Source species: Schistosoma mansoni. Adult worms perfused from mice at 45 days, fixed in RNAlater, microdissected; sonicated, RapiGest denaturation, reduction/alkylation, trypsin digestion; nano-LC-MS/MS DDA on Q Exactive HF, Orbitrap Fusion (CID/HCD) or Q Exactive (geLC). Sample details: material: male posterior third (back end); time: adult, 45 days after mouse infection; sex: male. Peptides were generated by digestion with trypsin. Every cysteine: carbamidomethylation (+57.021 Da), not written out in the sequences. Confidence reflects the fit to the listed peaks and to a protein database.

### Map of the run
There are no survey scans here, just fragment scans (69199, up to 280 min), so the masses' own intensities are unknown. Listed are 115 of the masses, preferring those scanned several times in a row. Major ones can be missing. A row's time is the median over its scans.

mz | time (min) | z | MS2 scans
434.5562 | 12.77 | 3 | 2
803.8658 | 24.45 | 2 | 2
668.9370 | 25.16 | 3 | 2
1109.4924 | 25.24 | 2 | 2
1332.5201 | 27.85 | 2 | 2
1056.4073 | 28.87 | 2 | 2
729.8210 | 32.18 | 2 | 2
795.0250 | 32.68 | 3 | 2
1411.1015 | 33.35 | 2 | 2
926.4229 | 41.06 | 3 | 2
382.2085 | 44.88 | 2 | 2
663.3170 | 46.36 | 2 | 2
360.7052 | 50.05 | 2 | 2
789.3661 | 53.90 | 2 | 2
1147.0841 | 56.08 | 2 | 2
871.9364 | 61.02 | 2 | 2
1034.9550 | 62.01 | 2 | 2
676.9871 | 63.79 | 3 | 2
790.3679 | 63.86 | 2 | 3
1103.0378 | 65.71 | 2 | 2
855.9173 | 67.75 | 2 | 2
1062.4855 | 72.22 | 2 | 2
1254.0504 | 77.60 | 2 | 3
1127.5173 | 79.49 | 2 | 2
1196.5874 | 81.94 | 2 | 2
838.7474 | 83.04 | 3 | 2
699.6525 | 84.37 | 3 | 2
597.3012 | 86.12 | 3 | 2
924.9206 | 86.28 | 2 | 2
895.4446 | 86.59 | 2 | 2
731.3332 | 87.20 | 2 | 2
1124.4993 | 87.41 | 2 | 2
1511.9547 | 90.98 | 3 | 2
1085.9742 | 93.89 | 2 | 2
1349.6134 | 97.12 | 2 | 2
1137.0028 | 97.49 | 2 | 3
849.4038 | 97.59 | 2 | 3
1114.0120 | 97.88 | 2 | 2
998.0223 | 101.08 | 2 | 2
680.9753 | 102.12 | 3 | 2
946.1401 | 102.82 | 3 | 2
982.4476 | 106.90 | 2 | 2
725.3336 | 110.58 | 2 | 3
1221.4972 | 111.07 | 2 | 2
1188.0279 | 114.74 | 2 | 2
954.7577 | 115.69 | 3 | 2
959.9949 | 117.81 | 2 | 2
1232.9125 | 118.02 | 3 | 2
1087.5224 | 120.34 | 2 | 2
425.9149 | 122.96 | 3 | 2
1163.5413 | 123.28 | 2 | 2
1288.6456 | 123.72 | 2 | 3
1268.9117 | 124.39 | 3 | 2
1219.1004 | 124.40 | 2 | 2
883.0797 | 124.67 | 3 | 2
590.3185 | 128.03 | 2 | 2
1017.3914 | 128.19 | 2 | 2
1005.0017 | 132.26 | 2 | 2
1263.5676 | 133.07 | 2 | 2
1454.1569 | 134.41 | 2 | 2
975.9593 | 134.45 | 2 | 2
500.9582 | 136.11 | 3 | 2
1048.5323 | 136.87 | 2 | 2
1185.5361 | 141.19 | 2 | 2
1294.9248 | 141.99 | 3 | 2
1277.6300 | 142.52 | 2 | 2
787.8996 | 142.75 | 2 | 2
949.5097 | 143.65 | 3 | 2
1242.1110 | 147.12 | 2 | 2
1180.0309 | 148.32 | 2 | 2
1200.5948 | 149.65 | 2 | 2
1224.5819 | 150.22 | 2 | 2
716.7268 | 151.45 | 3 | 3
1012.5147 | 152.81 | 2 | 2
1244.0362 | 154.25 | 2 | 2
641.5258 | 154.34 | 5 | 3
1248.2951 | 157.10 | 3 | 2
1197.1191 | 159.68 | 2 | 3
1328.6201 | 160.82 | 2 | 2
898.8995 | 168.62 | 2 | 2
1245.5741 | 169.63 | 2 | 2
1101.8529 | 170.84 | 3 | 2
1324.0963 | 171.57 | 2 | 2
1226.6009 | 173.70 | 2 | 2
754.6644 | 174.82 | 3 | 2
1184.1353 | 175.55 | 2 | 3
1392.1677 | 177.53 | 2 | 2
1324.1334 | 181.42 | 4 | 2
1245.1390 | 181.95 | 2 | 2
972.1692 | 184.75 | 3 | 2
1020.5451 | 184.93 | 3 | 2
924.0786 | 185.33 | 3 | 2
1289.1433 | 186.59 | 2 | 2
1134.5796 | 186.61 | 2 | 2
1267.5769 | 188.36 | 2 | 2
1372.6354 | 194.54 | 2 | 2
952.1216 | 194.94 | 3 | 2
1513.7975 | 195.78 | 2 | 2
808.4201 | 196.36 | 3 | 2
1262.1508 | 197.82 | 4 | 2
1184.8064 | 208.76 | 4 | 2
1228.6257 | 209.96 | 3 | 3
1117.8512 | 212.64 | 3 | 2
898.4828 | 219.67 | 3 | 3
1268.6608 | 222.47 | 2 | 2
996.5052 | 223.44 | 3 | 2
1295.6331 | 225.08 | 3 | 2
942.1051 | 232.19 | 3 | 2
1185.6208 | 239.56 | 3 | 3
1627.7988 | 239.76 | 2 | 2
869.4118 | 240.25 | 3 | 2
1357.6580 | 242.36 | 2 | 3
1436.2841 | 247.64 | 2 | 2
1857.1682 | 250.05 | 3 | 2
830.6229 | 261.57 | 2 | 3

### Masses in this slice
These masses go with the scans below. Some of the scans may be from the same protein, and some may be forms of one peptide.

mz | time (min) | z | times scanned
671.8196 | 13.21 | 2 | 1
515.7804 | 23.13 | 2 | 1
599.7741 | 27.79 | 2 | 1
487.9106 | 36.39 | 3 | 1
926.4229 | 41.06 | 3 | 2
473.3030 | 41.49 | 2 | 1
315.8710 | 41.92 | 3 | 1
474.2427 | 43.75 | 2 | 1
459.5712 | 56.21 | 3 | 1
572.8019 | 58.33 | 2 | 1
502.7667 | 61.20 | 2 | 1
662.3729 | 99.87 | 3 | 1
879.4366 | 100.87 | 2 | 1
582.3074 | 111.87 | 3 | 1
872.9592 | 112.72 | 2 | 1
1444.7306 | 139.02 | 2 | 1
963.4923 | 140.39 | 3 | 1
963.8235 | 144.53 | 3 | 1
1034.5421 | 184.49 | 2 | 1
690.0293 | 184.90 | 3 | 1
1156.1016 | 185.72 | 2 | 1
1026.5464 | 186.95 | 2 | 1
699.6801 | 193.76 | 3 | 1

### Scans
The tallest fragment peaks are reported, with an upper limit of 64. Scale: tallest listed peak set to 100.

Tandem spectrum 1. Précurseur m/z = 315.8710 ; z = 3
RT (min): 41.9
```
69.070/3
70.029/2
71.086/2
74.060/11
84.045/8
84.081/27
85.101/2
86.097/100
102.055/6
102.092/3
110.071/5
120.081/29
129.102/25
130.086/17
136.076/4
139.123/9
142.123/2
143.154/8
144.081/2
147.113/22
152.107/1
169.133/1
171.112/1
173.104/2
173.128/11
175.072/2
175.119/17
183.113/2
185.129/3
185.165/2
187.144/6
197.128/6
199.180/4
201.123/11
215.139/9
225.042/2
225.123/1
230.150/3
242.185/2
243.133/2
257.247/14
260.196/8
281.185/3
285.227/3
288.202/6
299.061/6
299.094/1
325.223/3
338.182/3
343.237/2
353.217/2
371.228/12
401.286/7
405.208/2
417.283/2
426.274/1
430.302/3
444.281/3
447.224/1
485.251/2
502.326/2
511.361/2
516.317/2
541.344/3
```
Top candidate: TKLTLEIK
Assignment confidence: confident
Source protein: Paramyosin (P06198)
Interpreted peaks:
74.060  y1(2+)
84.045  immonium E-H2O
84.081  immonium K-NH3
86.097  immonium L/I
102.055  immonium E
129.102  y1-H2O
130.086  y1-NH3
147.113  y1
230.150  b2
242.185  y2-H2O
260.196  y2
325.223  b3-H2O
343.237  b3
371.228  y3-H2O
426.274  b4-H2O
444.281  b4
502.326  y4

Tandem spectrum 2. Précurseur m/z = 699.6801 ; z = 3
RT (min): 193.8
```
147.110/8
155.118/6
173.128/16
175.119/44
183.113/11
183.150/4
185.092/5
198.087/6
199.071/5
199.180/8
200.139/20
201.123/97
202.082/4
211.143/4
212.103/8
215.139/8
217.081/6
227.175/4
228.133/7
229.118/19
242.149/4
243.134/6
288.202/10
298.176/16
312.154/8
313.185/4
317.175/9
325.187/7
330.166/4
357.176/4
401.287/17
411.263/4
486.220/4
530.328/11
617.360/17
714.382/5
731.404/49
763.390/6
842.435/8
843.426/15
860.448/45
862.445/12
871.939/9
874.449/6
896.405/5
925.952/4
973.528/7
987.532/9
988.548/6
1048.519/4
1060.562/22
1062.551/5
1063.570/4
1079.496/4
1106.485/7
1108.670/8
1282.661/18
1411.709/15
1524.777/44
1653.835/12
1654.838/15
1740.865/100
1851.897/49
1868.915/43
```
Top candidate: DLQSEIESLSLENSELIR, carrying a sodium ion in place of a proton (+21.982 Da) at an undetermined site
Assignment confidence: probable
Source protein: Paramyosin (P06198)
Interpreted peaks:
175.119  y1
199.071  internal SE-H2O
199.180  internal LI-CO
201.123  a2
202.082  internal NS
215.139  internal EI-CO
217.081  internal SE
227.175  internal LI
229.118  b2
242.149  internal LQ
243.134  internal EI
288.202  y2
312.154  internal SEI-H2O
330.166  internal SEI
357.176  b3
401.287  y3
530.328  y4
617.360  y5
714.382  y6-NH3
731.404  y6
842.435  y7-H2O
843.426  y7-NH3
860.448  y7
925.952  y16-H2O(2+)
973.528  y8
1060.562  y9
1106.485  b10-H2O
1411.709  y12
1524.777  y13
1653.835  y14
1654.838  y14 isotope
1740.865  y15
1851.897  y16-NH3
1868.915  y16

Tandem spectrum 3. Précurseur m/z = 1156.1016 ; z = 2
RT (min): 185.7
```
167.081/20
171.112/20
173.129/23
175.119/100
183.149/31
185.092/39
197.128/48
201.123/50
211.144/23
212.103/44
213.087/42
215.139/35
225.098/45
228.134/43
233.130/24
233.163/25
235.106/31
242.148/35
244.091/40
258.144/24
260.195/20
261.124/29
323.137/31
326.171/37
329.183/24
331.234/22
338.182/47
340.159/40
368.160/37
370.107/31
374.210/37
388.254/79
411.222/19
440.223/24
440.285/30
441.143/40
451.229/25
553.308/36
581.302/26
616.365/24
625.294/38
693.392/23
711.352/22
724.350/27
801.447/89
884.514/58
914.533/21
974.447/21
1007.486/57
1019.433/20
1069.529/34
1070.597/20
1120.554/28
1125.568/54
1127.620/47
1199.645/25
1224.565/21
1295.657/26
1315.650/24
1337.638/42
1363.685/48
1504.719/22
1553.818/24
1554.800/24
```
Top candidate: DKSHLIM[Oxidation]EVDNVLGQLDGALK
Assignment confidence: probable
Source protein: Paramyosin (P06198)
Interpreted peaks:
260.195  y2
331.234  y3
388.254  y4
553.308  a5
581.302  b5
616.365  y6
801.447  y8
914.533  y9
1069.529  b9
1120.554  b10-CH4SO
1127.620  y11
1553.818  y15-CH4SO

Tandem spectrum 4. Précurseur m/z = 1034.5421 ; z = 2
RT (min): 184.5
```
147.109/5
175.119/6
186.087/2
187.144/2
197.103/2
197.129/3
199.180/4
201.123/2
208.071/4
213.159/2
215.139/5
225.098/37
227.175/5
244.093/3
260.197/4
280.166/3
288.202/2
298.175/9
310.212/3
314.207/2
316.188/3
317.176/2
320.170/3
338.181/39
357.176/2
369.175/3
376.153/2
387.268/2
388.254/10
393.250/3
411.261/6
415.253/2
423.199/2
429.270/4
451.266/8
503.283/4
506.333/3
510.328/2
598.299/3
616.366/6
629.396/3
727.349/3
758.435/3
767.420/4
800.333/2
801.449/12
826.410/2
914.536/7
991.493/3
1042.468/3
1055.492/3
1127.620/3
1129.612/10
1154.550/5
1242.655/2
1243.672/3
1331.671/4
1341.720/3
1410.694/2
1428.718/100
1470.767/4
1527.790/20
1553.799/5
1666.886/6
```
Against scan 3, this peptide measures about 243.12 Da lighter. Shared peaks include scan 3's y2, y4, y6, y8, y9 and y11. Moved by the same mass: that scan's b5 to 338.181 (b3 here), b9 to 826.410 (b7 here).
Top candidate: SHLIM[Oxidation]EVDNVLGQLDGALK
Assignment confidence: confident
Source protein: Paramyosin (P06198)
Interpreted peaks:
197.103  a2
225.098  b2
244.093  internal DGA
260.197  y2
314.207  y3-NH3
320.170  b3-H2O
338.181  b3
357.176  internal QLD
376.153  internal M[Oxidation]EV
388.254  y4
451.266  b4
503.283  y5
598.299  b5
616.366  y6
727.349  b6
801.449  y8
826.410  b7
914.536  y9
1055.492  b9
1127.620  y11
1154.550  b10
1242.655  y12
1341.720  y13
1470.767  y14

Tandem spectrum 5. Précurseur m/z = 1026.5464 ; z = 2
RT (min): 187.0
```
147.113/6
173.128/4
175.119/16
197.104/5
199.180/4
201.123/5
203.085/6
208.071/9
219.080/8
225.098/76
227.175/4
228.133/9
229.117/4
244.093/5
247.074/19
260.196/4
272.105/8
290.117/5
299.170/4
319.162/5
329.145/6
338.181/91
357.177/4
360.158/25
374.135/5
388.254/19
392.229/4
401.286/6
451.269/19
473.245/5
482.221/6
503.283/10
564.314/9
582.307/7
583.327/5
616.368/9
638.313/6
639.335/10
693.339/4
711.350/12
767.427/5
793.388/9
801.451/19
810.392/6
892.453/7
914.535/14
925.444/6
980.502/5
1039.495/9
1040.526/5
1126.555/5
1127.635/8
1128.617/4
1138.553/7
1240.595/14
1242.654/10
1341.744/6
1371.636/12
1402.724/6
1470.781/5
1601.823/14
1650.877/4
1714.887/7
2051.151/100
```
Relative to scan 4, this peptide measures about 15.99 Da lighter. Recurring here: that scan's y5, y6, y8, y9, y11, y12, y13 and y14. Moved by the same mass: scan 4's b5 to 582.307, b6 to 711.350, b9 to 1039.495, b10 to 1138.553.
Top candidate: SHLIMEVDNVLGQLDGALK
Assignment confidence: confident
Source protein: Paramyosin (P06198)
Interpreted peaks:
147.113  y1
197.104  a2
199.180  internal LI-CO
201.123  internal EV-CO
225.098  b2
227.175  internal LI
229.117  internal EV
244.093  internal DGA
260.196  y2
299.170  internal LGQ
329.145  internal VDN
338.181  b3
357.177  internal QLD
360.158  internal MEV
388.254  y4
451.269  b4
473.245  internal IMEV
503.283  y5
564.314  y11(2+)
582.307  b5
616.368  y6
693.339  b6-H2O
711.350  b6
801.451  y8
914.535  y9
925.444  b8
1039.495  b9
1127.635  y11
1138.553  b10
1242.654  y12
1341.744  y13
1470.781  y14
1601.823  y15
1714.887  y16

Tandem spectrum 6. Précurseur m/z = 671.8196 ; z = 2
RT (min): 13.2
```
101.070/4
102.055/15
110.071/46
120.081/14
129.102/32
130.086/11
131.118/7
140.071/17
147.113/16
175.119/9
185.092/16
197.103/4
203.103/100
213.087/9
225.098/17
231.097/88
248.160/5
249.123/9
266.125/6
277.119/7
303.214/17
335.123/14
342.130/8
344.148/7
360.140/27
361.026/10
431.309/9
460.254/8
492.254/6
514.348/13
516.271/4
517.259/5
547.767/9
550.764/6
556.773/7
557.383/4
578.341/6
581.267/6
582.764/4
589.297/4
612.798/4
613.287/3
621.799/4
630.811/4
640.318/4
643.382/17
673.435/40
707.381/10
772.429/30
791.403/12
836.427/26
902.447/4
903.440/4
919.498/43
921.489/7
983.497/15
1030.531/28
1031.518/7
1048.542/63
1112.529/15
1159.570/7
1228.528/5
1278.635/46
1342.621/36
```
Top candidate: TEEFEEM[Oxidation]KRK
Assignment confidence: confident
Source protein: Paramyosin (P06198)
Interpreted peaks:
102.055  immonium E
120.081  immonium F
129.102  y1-H2O
130.086  y1-NH3
147.113  y1
203.103  a2
213.087  b2-H2O
231.097  b2
303.214  y2
342.130  b3-H2O
360.140  b3
431.309  y3
460.254  y7-CH4SO(2+)
492.254  y7(2+)
514.348  y4-CH4SO
547.767  y8-H2O(2+)
556.773  y8(2+)
578.341  y4
707.381  y5
772.429  y6-CH4SO
836.427  y6
919.498  y7-CH4SO
983.497  y7
1048.542  y8-CH4SO
1112.529  y8
1342.621  precursor

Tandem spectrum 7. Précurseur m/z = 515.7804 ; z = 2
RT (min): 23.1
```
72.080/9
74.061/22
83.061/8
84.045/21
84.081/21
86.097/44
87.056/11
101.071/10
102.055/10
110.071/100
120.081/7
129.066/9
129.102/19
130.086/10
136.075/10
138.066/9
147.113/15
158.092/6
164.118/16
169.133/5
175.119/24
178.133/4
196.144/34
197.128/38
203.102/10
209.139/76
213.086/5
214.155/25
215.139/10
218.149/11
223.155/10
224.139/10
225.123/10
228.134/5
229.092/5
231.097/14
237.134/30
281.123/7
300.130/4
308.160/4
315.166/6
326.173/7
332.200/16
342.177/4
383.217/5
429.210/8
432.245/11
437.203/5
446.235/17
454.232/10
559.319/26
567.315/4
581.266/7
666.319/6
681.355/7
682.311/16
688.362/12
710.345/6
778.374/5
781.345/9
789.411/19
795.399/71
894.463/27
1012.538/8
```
Top candidate: QLTELNNAK
Assignment confidence: confident
Source protein: Paramyosin (P06198)
Interpreted peaks:
74.061  immonium T
84.045  immonium E-H2O
84.081  immonium K-NH3
86.097  immonium L/I
87.056  immonium N
101.071  a1
102.055  immonium E
129.102  y1-H2O
130.086  y1-NH3
147.113  y1
214.155  a2
218.149  y2
224.139  b2-H2O
225.123  b2-NH3
300.130  internal NNA
315.166  y3-NH3
326.173  b3-NH3
342.177  internal LNN
429.210  y4-NH3
446.235  y4
454.232  b4-H2O
559.319  y5
567.315  b5-H2O
681.355  b6-H2O
688.362  y6
789.411  y7
795.399  b7-H2O

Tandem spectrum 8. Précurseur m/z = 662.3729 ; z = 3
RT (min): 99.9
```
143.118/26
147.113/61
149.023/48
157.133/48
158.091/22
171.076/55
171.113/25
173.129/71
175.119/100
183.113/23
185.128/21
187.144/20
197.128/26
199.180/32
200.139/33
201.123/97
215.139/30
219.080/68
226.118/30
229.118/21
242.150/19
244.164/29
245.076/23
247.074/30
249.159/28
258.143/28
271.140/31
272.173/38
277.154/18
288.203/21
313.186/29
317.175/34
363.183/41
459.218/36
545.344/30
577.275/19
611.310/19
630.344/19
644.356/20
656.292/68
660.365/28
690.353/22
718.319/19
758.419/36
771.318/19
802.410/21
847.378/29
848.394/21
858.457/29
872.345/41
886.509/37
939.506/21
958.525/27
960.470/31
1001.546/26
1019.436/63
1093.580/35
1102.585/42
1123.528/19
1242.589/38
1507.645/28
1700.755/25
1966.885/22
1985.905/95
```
Top candidate: LKSLVNDLTDKNNLLER
Assignment confidence: probable
Source protein: Paramyosin (P06198)
Interpreted peaks:
158.091  y1-NH3
175.119  y1
758.419  y6
886.509  y7
1001.546  y8
1102.585  y9

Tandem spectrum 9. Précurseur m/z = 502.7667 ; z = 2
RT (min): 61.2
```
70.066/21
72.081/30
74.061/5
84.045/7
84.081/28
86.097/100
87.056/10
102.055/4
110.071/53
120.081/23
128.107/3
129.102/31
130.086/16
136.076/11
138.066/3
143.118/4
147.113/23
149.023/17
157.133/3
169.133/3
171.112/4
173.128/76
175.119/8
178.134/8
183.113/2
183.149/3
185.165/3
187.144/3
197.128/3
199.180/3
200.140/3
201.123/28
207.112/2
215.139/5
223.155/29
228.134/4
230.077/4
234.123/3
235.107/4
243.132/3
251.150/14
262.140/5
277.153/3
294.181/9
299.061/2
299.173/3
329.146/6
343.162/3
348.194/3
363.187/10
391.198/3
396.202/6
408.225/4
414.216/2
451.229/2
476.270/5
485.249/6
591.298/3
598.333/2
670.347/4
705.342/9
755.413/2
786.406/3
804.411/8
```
Top candidate: SLVNDLTDK
Assignment confidence: confident
Source protein: Paramyosin (P06198)
Interpreted peaks:
72.081  immonium V
74.061  immonium T
84.081  immonium K-NH3
86.097  immonium L/I
87.056  immonium N
129.102  y1-H2O
130.086  y1-NH3
147.113  y1
173.128  a2
183.113  b2-H2O
187.144  internal LT-CO
197.128  internal LT-H2O
201.123  b2
215.139  internal LT
230.077  internal ND
262.140  y2
329.146  internal VND
343.162  internal NDL
363.187  y3
476.270  y4
591.298  y5
705.342  y6
786.406  y7-H2O
804.411  y7

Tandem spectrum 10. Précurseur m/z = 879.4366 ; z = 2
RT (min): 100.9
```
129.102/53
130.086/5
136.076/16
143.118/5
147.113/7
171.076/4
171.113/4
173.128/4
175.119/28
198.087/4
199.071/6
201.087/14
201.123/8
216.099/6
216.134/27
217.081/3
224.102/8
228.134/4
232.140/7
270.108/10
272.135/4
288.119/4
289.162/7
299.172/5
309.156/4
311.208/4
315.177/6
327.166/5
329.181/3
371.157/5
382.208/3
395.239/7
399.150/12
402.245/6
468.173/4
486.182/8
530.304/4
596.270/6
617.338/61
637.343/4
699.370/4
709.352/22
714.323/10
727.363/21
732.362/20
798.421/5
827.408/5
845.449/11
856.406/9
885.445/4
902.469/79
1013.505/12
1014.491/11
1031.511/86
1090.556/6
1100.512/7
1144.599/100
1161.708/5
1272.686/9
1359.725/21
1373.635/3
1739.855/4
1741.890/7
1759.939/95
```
Top candidate: [Gln->pyro-Glu]-QSAESKLEGLDSQLNR
Assignment confidence: confident
Source protein: Paramyosin (P06198)
Interpreted peaks:
143.118  internal GL-CO
171.076  a2
171.113  internal GL
175.119  y1
198.087  internal SQ-H2O
199.071  b2
201.087  internal AE
216.099  internal SQ
216.134  internal SK
217.081  internal ES
228.134  internal LN
270.108  b3
272.135  y2-NH3
288.119  internal SAE
289.162  y2
329.181  internal SQL
371.157  a4
399.150  b4
402.245  y3
468.173  b5-H2O
486.182  b5
530.304  y4
596.270  b6-H2O
617.338  y5
699.370  a7
709.352  b7-H2O
727.363  b7
732.362  y6
845.449  y7
856.406  b8
885.445  y8-NH3
902.469  y8
1013.505  y9-H2O
1014.491  y9-NH3
1031.511  y9
1144.599  y10
1272.686  y11
1359.725  y12

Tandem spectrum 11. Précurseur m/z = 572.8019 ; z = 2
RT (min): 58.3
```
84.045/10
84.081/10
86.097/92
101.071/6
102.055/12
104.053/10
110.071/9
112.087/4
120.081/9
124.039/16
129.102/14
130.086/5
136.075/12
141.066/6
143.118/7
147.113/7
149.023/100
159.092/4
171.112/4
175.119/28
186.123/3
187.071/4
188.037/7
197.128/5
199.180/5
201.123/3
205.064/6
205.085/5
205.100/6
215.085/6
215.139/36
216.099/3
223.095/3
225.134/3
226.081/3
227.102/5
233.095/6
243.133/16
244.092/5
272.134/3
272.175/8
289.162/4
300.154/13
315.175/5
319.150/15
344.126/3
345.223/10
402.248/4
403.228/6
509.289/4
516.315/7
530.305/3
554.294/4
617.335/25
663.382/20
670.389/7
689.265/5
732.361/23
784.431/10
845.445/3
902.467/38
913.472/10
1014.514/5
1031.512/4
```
Compared with scan 10, this peptide measures about 613.27 Da lighter. Recurring here: scan 10's y2, y3, y4, y5, y6, y7, y8 and y9. Shifted by that mass: scan 10's b8 to 243.133 (b2 here).
Top candidate: LEGLDSQLNR
Assignment confidence: confident
Source protein: Paramyosin (P06198)
Interpreted peaks:
84.045  immonium E-H2O
86.097  immonium L/I
101.071  immonium Q
102.055  immonium E
112.087  immonium R-NH3
175.119  y1
215.139  a2
243.133  b2
272.134  y2-NH3
289.162  y2
300.154  b3
402.248  y3
530.305  y4
617.335  y5
732.361  y6
845.445  y7
902.467  y8
1031.512  y9

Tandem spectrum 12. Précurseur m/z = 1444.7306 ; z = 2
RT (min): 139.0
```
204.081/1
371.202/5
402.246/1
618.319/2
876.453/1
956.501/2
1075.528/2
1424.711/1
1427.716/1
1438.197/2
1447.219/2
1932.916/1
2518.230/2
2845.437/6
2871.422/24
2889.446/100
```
Top candidate: RVDELTIEVNTLTSQNSQLESENLR
Assignment confidence: possible
Source protein: Paramyosin (P06198), if the peptide is right
Interpreted peaks:
371.202  b3
402.246  y3
618.319  y5
956.501  b8
1075.528  y9
2518.230  y22

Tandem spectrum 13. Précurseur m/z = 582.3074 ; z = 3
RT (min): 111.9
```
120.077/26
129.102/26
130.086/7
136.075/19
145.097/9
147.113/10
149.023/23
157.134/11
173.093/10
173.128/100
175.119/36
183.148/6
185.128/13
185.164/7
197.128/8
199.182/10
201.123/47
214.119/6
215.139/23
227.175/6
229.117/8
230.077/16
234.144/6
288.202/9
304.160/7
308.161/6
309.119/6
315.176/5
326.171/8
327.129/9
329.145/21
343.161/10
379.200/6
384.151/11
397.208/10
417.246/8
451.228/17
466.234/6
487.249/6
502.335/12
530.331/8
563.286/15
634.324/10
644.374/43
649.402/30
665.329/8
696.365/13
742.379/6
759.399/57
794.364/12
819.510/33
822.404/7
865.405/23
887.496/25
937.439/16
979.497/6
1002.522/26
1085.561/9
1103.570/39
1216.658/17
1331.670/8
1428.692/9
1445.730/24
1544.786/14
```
Compared with scan 9, this peptide measures about 740.38 Da heavier. Shared peaks include scan 9's b2. Moved by the same mass: that scan's y1 to 887.496 (y7 here), y2 to 1002.522 (y8 here), y3 to 1103.570 (y9 here), y4 to 1216.658 (y10 here), y5 to 1331.670 (y11 here).
Top candidate: SLVNDLTDKN[Deamidated]NLLER
Assignment confidence: probable
Source protein: Paramyosin (P06198)
Interpreted peaks:
173.128  a2
175.119  y1
197.128  internal LT-H2O
199.182  internal LL-CO
201.123  b2
214.119  internal VN
215.139  internal LT
227.175  internal LL
229.117  internal DL
230.077  internal ND
304.160  y2
329.145  internal VND
343.161  internal NDL
397.208  b4-NH3
417.246  y3
530.331  y4
644.374  y5
742.379  y6-NH3
759.399  y6
887.496  y7
1002.522  y8
1085.561  y9-H2O
1103.570  y9
1216.658  y10
1331.670  y11
1428.692  y12-NH3
1445.730  y12
1544.786  y13

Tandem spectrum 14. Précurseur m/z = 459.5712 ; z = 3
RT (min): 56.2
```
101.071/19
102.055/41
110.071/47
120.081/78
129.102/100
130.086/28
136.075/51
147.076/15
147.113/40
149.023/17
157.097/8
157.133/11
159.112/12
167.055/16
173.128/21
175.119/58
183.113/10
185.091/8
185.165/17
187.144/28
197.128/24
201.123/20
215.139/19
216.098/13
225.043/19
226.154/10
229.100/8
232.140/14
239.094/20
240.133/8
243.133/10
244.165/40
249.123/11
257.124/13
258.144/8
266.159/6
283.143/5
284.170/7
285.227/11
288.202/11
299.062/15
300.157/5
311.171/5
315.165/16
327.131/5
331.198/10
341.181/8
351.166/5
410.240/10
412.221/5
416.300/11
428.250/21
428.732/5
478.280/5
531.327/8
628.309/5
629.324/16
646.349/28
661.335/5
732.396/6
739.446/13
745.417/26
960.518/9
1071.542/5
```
Top candidate: SSLESQVDDLKR
Assignment confidence: confident
Source protein: Paramyosin (P06198)
Interpreted peaks:
101.071  immonium Q
102.055  immonium E
147.076  a2
175.119  y1
315.165  y5-NH3(2+)
416.300  y3
428.732  y7-NH3(2+)
531.327  y4
629.324  y5-NH3
646.349  y5
745.417  y6
960.518  y8
1071.542  y9-H2O

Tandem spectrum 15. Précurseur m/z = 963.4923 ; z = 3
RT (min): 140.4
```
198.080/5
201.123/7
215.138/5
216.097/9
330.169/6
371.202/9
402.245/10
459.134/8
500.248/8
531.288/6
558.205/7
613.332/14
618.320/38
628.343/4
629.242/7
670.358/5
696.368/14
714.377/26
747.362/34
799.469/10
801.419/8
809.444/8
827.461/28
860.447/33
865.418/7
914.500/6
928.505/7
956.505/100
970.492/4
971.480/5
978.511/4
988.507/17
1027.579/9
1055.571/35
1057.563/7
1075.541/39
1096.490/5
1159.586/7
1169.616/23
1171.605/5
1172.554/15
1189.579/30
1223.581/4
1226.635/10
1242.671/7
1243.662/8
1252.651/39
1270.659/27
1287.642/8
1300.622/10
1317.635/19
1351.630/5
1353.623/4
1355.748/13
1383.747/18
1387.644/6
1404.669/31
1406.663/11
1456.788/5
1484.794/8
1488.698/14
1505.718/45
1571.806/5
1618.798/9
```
Top candidate: RVDELTIEVNTLTSQNSQLESENLR
Assignment confidence: confident
Source protein: Paramyosin (P06198)
Interpreted peaks:
215.138  internal LT
216.097  internal NT
371.202  b3
402.245  y3
500.248  b4
531.288  y4
613.332  b5
618.320  y5
696.368  b6-H2O
714.377  b6
747.362  y6
799.469  a7
809.444  b7-H2O
827.461  b7
860.447  y7
928.505  a8
956.505  b8
970.492  y8-H2O
971.480  y8-NH3
988.507  y8
1027.579  a9
1055.571  b9
1075.541  y9
1169.616  b10
1172.554  y10-NH3
1189.579  y10
1242.671  a11
1252.651  b11-H2O
1270.659  b11
1300.622  y11-NH3
1317.635  y11
1355.748  a12
1383.747  b12
1387.644  y12-NH3
1404.669  y12
1484.794  b13
1488.698  y13-NH3
1505.718  y13
1618.798  y14

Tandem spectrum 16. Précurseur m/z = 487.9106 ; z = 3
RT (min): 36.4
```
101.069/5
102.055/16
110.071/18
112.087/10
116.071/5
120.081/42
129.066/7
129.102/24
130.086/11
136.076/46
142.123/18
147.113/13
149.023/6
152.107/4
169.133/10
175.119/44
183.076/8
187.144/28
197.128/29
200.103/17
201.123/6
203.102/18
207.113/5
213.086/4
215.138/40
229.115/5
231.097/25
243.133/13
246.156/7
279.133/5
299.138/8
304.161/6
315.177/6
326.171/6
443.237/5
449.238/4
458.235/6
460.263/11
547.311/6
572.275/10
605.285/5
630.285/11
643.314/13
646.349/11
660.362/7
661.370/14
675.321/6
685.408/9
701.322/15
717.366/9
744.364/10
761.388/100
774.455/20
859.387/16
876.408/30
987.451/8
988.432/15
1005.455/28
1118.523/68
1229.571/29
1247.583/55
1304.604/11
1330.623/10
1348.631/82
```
Top candidate: ITELEDTAERER
Assignment confidence: confident
Source protein: Paramyosin (P06198)
Interpreted peaks:
102.055  immonium E
112.087  immonium R-NH3
175.119  y1
187.144  a2
197.128  b2-H2O
203.102  internal TE-CO
213.086  internal TE-H2O
215.138  b2
231.097  internal TE
243.133  internal EL
304.161  y2
326.171  b3-H2O
443.237  y3-NH3
458.235  internal TAER
460.263  y3
572.275  y4-NH3
643.314  y5-NH3
744.364  y6-NH3
761.388  y6
859.387  y7-NH3
876.408  y7
987.451  y8-H2O
988.432  y8-NH3
1005.455  y8
1229.571  y10-H2O
1247.583  y10
1330.623  y11-H2O
1348.631  y11

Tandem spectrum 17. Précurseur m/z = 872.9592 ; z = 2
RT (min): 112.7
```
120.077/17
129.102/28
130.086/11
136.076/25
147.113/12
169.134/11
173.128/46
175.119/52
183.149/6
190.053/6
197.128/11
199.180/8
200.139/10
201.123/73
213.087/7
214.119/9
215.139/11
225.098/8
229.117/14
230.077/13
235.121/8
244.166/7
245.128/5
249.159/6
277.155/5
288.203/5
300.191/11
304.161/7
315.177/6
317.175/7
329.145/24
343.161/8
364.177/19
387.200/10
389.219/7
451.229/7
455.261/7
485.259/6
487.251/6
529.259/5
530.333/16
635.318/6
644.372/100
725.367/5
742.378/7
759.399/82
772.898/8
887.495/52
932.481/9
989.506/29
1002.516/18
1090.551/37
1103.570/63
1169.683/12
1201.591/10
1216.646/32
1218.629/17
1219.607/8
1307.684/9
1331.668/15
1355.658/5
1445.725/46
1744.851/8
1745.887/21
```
The same neutral mass as scan 13, in a different charge state. The peaks in common include scan 13's y5, y6, y7, y8, y9, y10, y11 and y12.
Top candidate: SLVNDLTDKN[Deamidated]NLLER
Assignment confidence: probable
Also possible: SLVNDLTDKNN[Deamidated]LLER - unlikely
Source protein: Paramyosin (P06198)
Interpreted peaks (top candidate):
173.128  a2
175.119  y1
197.128  internal LT-H2O
201.123  b2
214.119  internal VN
215.139  internal LT
229.117  internal DL
230.077  internal ND
300.191  b3
304.161  y2
329.145  internal VND
343.161  internal NDL
529.259  b5
530.333  y4
644.372  y5
742.378  y6-NH3
759.399  y6
772.898  y13(2+)
887.495  y7
1002.516  y8
1103.570  y9
1216.646  y10
1331.668  y11
1445.725  y12

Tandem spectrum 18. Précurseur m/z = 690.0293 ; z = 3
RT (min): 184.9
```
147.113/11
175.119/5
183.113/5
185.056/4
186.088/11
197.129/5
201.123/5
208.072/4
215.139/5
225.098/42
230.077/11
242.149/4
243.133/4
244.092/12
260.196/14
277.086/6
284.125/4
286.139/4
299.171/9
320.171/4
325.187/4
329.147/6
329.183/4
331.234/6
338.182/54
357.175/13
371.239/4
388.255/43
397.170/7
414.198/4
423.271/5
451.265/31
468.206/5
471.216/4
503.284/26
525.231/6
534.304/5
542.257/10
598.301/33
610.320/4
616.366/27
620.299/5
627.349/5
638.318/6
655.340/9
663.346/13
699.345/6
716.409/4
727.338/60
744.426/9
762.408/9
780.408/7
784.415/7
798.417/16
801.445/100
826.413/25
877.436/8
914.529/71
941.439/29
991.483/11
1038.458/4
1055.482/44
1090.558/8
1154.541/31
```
Same neutral mass as scan 4, at another charge and at about the same time. Shared peaks include scan 4's b9, b10, y2, y4, y5, y6, y8 and y9.
Top candidate: SHLIM[Oxidation]EVDNVLGQLDGALK
Assignment confidence: confident
Source protein: Paramyosin (P06198)
Interpreted peaks:
147.113  y1
186.088  internal GQ
225.098  b2
230.077  internal DN
242.149  internal QL
244.092  internal DGA
260.196  y2
277.086  internal M[Oxidation]E
286.139  internal LDG
299.171  internal LGQ
320.171  b3-H2O
329.147  internal VDN
331.234  y3
338.182  b3
357.175  internal QLD
388.255  y4
414.198  internal GQLD
423.271  a4
451.265  b4
503.284  y5
534.304  b5-CH4SO
598.301  b5
616.366  y6
663.346  b6-CH4SO
699.345  a6
727.338  b6
744.426  y7
762.408  b7-CH4SO
784.415  y8-NH3
798.417  a7
801.445  y8
826.413  b7
877.436  b8-CH4SO
914.529  y9
941.439  b8
991.483  b9-CH4SO
1038.458  b9-NH3
1055.482  b9
1090.558  b10-CH4SO
1154.541  b10

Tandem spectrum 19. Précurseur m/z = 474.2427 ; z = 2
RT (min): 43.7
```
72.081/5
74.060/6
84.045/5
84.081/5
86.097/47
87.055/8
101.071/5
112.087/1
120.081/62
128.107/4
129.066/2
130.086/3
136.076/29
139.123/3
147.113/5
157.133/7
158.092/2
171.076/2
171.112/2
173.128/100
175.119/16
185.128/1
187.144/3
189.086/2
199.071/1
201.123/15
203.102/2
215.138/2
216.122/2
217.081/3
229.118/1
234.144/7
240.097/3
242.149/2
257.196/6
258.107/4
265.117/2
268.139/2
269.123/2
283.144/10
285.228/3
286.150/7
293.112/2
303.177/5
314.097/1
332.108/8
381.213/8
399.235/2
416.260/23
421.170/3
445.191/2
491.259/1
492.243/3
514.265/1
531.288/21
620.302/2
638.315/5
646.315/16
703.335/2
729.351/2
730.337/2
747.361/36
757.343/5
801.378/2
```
Top candidate: SLTDDLQR
Assignment confidence: confident
Source protein: Paramyosin (P06198)
Interpreted peaks:
74.060  immonium T
84.045  immonium Q-NH3
86.097  immonium L/I
101.071  immonium Q
112.087  immonium R-NH3
158.092  y1-NH3
173.128  a2
175.119  y1
187.144  internal LT-CO
189.086  internal TD-CO
199.071  internal TD-H2O
201.123  b2
215.138  internal LT
217.081  internal TD
229.118  internal DL
242.149  internal LQ
286.150  y2-NH3
303.177  y2
314.097  internal TDD-H2O
332.108  internal TDD
399.235  y3-NH3
416.260  y3
445.191  internal LTDD
514.265  y4-NH3
531.288  y4
646.315  y5
729.351  y6-H2O
730.337  y6-NH3
747.361  y6

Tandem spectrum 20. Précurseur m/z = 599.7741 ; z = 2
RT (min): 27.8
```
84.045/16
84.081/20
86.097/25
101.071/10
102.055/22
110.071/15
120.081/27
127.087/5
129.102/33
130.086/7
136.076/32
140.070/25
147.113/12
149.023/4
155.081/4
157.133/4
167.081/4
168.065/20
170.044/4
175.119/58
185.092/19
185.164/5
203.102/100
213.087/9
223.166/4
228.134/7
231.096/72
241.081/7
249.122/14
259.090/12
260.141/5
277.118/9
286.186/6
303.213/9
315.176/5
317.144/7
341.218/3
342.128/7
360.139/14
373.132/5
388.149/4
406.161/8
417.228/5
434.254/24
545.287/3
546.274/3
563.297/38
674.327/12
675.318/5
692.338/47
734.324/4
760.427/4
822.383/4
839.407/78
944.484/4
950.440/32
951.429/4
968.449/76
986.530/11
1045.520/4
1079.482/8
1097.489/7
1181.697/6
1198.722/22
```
Compared with scan 6, this peptide measures about 144.09 Da lighter. The peaks in common include that scan's b2 and b3. Shifted by that mass: that scan's y4 to 434.254 (y3 here), y5 to 563.297 (y4 here), y6 to 692.338 (y5 here), y7 to 839.407 (y6 here), y8 to 968.449 (y7 here).
Top candidate: TEEFEEMKR
Assignment confidence: confident
Source protein: Paramyosin (P06198)
Interpreted peaks:
84.045  immonium E-H2O
84.081  immonium K-NH3
102.055  immonium E
120.081  immonium F
175.119  y1
203.102  a2
213.087  b2-H2O
231.096  b2
241.081  internal EE-H2O
249.122  internal EF-CO
259.090  internal EE
260.141  internal MK
277.118  internal EF
286.186  y2-NH3
303.213  y2
342.128  b3-H2O
360.139  b3
388.149  internal EEF-H2O
406.161  internal EEF
417.228  y3-NH3
434.254  y3
545.287  y4-H2O
546.274  y4-NH3
563.297  y4
674.327  y5-H2O
675.318  y5-NH3
692.338  y5
822.383  y6-NH3
839.407  y6
950.440  y7-H2O
951.429  y7-NH3
968.449  y7
1079.482  y8-H2O
1097.489  y8

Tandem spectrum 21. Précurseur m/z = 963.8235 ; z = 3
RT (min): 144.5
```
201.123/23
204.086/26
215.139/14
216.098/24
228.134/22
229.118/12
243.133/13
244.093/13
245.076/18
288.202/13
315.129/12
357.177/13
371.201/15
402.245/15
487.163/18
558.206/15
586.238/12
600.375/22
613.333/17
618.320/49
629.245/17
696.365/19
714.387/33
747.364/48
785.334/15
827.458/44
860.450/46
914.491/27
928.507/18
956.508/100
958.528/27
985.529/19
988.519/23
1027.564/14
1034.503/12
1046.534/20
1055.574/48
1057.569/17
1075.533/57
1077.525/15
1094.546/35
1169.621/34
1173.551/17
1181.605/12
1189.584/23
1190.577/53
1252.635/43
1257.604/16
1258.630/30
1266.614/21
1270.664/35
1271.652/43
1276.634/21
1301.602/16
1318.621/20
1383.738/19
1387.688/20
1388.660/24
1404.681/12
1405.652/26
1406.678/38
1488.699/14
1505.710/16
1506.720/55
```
Compared with scan 15, the neutral mass is about 0.99 Da heavier. The peaks in common include that scan's b11, b12, y3, y5, y6, y7, y8 and y9. Moved by the same mass: that scan's y10 to 1190.577, y11 to 1318.621, y12 to 1405.652, y13 to 1506.720.
Top candidate: RVDELTIEVNTLTSQN[Deamidated]SQLESENLR
Assignment confidence: likely
Also possible: RVDELTIEVNTLTSQ[Deamidated]NSQLESENLR - unlikely
Source protein: Paramyosin (P06198)
Interpreted peaks (top candidate):
201.123  internal EV-CO
215.139  internal LT
216.098  internal NT
228.134  internal NL
229.118  internal EV
243.133  internal EL
244.093  internal QN[Deamidated]
245.076  internal DE
288.202  y2
357.177  internal ENL
371.201  b3
402.245  y3
613.333  b5
618.320  y5
696.365  b6-H2O
714.387  b6
747.364  y6
827.458  b7
860.450  y7
928.507  a8
956.508  b8
988.519  y8
1055.574  b9
1075.533  y9
1169.621  b10
1173.551  y10-NH3
1190.577  y10
1252.635  b11-H2O
1270.664  b11
1301.602  b23(2+)
1318.621  y11
1383.738  b12
1405.652  y12
1488.699  y13-H2O
1506.720  y13

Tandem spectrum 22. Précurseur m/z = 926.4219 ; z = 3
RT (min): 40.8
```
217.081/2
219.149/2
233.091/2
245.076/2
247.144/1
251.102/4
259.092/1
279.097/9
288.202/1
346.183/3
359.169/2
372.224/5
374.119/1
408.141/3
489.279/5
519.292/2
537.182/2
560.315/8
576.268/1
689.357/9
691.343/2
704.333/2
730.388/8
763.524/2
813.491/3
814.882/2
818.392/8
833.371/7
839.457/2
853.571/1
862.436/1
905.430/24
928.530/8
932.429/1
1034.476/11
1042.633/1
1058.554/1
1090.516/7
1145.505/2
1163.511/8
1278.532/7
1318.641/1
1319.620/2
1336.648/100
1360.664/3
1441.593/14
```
Top candidate: LQM[Oxidation]DYDNLQAKYDEESEEASNLR
Assignment confidence: probable
Source protein: Paramyosin (P06198)
Interpreted peaks:
288.202  y2
374.119  internal DEE
408.141  internal YDE
489.279  y4
537.182  internal YDEE
560.315  y5
689.357  y6
818.392  y7
905.430  y8
932.429  y16-H2O(2+)
1034.476  y9
1145.505  y10-H2O
1163.511  y10
1278.532  y11
1441.593  y12

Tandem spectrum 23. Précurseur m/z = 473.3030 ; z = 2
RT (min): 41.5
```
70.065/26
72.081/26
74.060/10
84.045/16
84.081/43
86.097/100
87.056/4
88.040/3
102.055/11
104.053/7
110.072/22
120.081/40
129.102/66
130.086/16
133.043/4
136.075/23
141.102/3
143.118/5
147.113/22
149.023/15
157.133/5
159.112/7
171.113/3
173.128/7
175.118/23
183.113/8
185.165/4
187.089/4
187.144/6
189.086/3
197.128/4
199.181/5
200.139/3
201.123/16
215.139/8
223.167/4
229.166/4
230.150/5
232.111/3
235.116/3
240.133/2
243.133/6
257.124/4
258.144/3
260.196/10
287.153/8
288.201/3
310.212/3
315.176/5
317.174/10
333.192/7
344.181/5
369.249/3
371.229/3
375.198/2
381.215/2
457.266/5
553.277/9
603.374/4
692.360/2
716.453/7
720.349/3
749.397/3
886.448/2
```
Same neutral mass as scan 1, in a different charge state and at about the same time. Shared peaks include that scan's b2, y1 and y2.
Top candidate: TKLTLEIK
Assignment confidence: confident
Source protein: Paramyosin (P06198)
Interpreted peaks:
74.060  a1
84.045  immonium E-H2O
84.081  immonium K-NH3
86.097  immonium L/I
102.055  immonium E
129.102  y1-H2O
130.086  y1-NH3
147.113  y1
230.150  b2
260.196  y2
344.181  internal TLE
371.229  y3-H2O
457.266  internal LTLE
603.374  y5
716.453  y6

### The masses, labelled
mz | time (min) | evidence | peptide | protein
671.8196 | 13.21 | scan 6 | TEEFEEM[Oxidation]KRK | Paramyosin (P06198)
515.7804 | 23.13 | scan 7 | QLTELNNAK | Paramyosin (P06198)
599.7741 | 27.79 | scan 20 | TEEFEEMKR | Paramyosin (P06198)
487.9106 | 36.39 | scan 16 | ITELEDTAERER | Paramyosin (P06198)
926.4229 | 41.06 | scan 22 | LQM[Oxidation]DYDNLQAKYDEESEEASNLR | Paramyosin (P06198)
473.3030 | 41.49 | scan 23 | TKLTLEIK | Paramyosin (P06198)
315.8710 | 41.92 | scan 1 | TKLTLEIK | Paramyosin (P06198)
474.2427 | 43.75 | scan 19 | SLTDDLQR | Paramyosin (P06198)
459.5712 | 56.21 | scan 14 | SSLESQVDDLKR | Paramyosin (P06198)
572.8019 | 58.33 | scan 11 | LEGLDSQLNR | Paramyosin (P06198)
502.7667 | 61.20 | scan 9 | SLVNDLTDK | Paramyosin (P06198)
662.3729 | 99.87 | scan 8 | LKSLVNDLTDKNNLLER | Paramyosin (P06198)
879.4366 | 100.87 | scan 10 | [Gln->pyro-Glu]-QSAESKLEGLDSQLNR | Paramyosin (P06198)
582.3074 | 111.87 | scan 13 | SLVNDLTDKN[Deamidated]NLLER | Paramyosin (P06198)
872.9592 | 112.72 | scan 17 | SLVNDLTDKN[Deamidated]NLLER (site uncertain) | Paramyosin (P06198)
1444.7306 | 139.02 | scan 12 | RVDELTIEVNTLTSQNSQLESENLR (uncertain) | Paramyosin (P06198), if the peptide is right
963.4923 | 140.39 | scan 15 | RVDELTIEVNTLTSQNSQLESENLR | Paramyosin (P06198)
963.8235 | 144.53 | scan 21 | RVDELTIEVNTLTSQN[Deamidated]SQLESENLR (site uncertain) | Paramyosin (P06198)
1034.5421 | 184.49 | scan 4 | SHLIM[Oxidation]EVDNVLGQLDGALK | Paramyosin (P06198)
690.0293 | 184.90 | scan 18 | SHLIM[Oxidation]EVDNVLGQLDGALK | Paramyosin (P06198)
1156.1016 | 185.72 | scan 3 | DKSHLIM[Oxidation]EVDNVLGQLDGALK | Paramyosin (P06198)
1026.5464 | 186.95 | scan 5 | SHLIMEVDNVLGQLDGALK | Paramyosin (P06198)
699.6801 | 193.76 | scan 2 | DLQSEIESLSLENSELIR + a sodium ion in place of a proton (+21.982 Da) (site open) | Paramyosin (P06198)

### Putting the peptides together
- Scans 1, 2, 3, 4, 5, 6, 7, 8, 9, 10, 11, 13, 14, 15, 16, 17, 18, 19, 20, 21, 22 and 23: 17 peptides of Paramyosin (P06198). These scans cover residues 136-156, 159-174, 177-193, 222-233, 252-274, 299-308, 313-324, 335-360 and 375-416 of its 866 residues. Scan 12 may belong here too.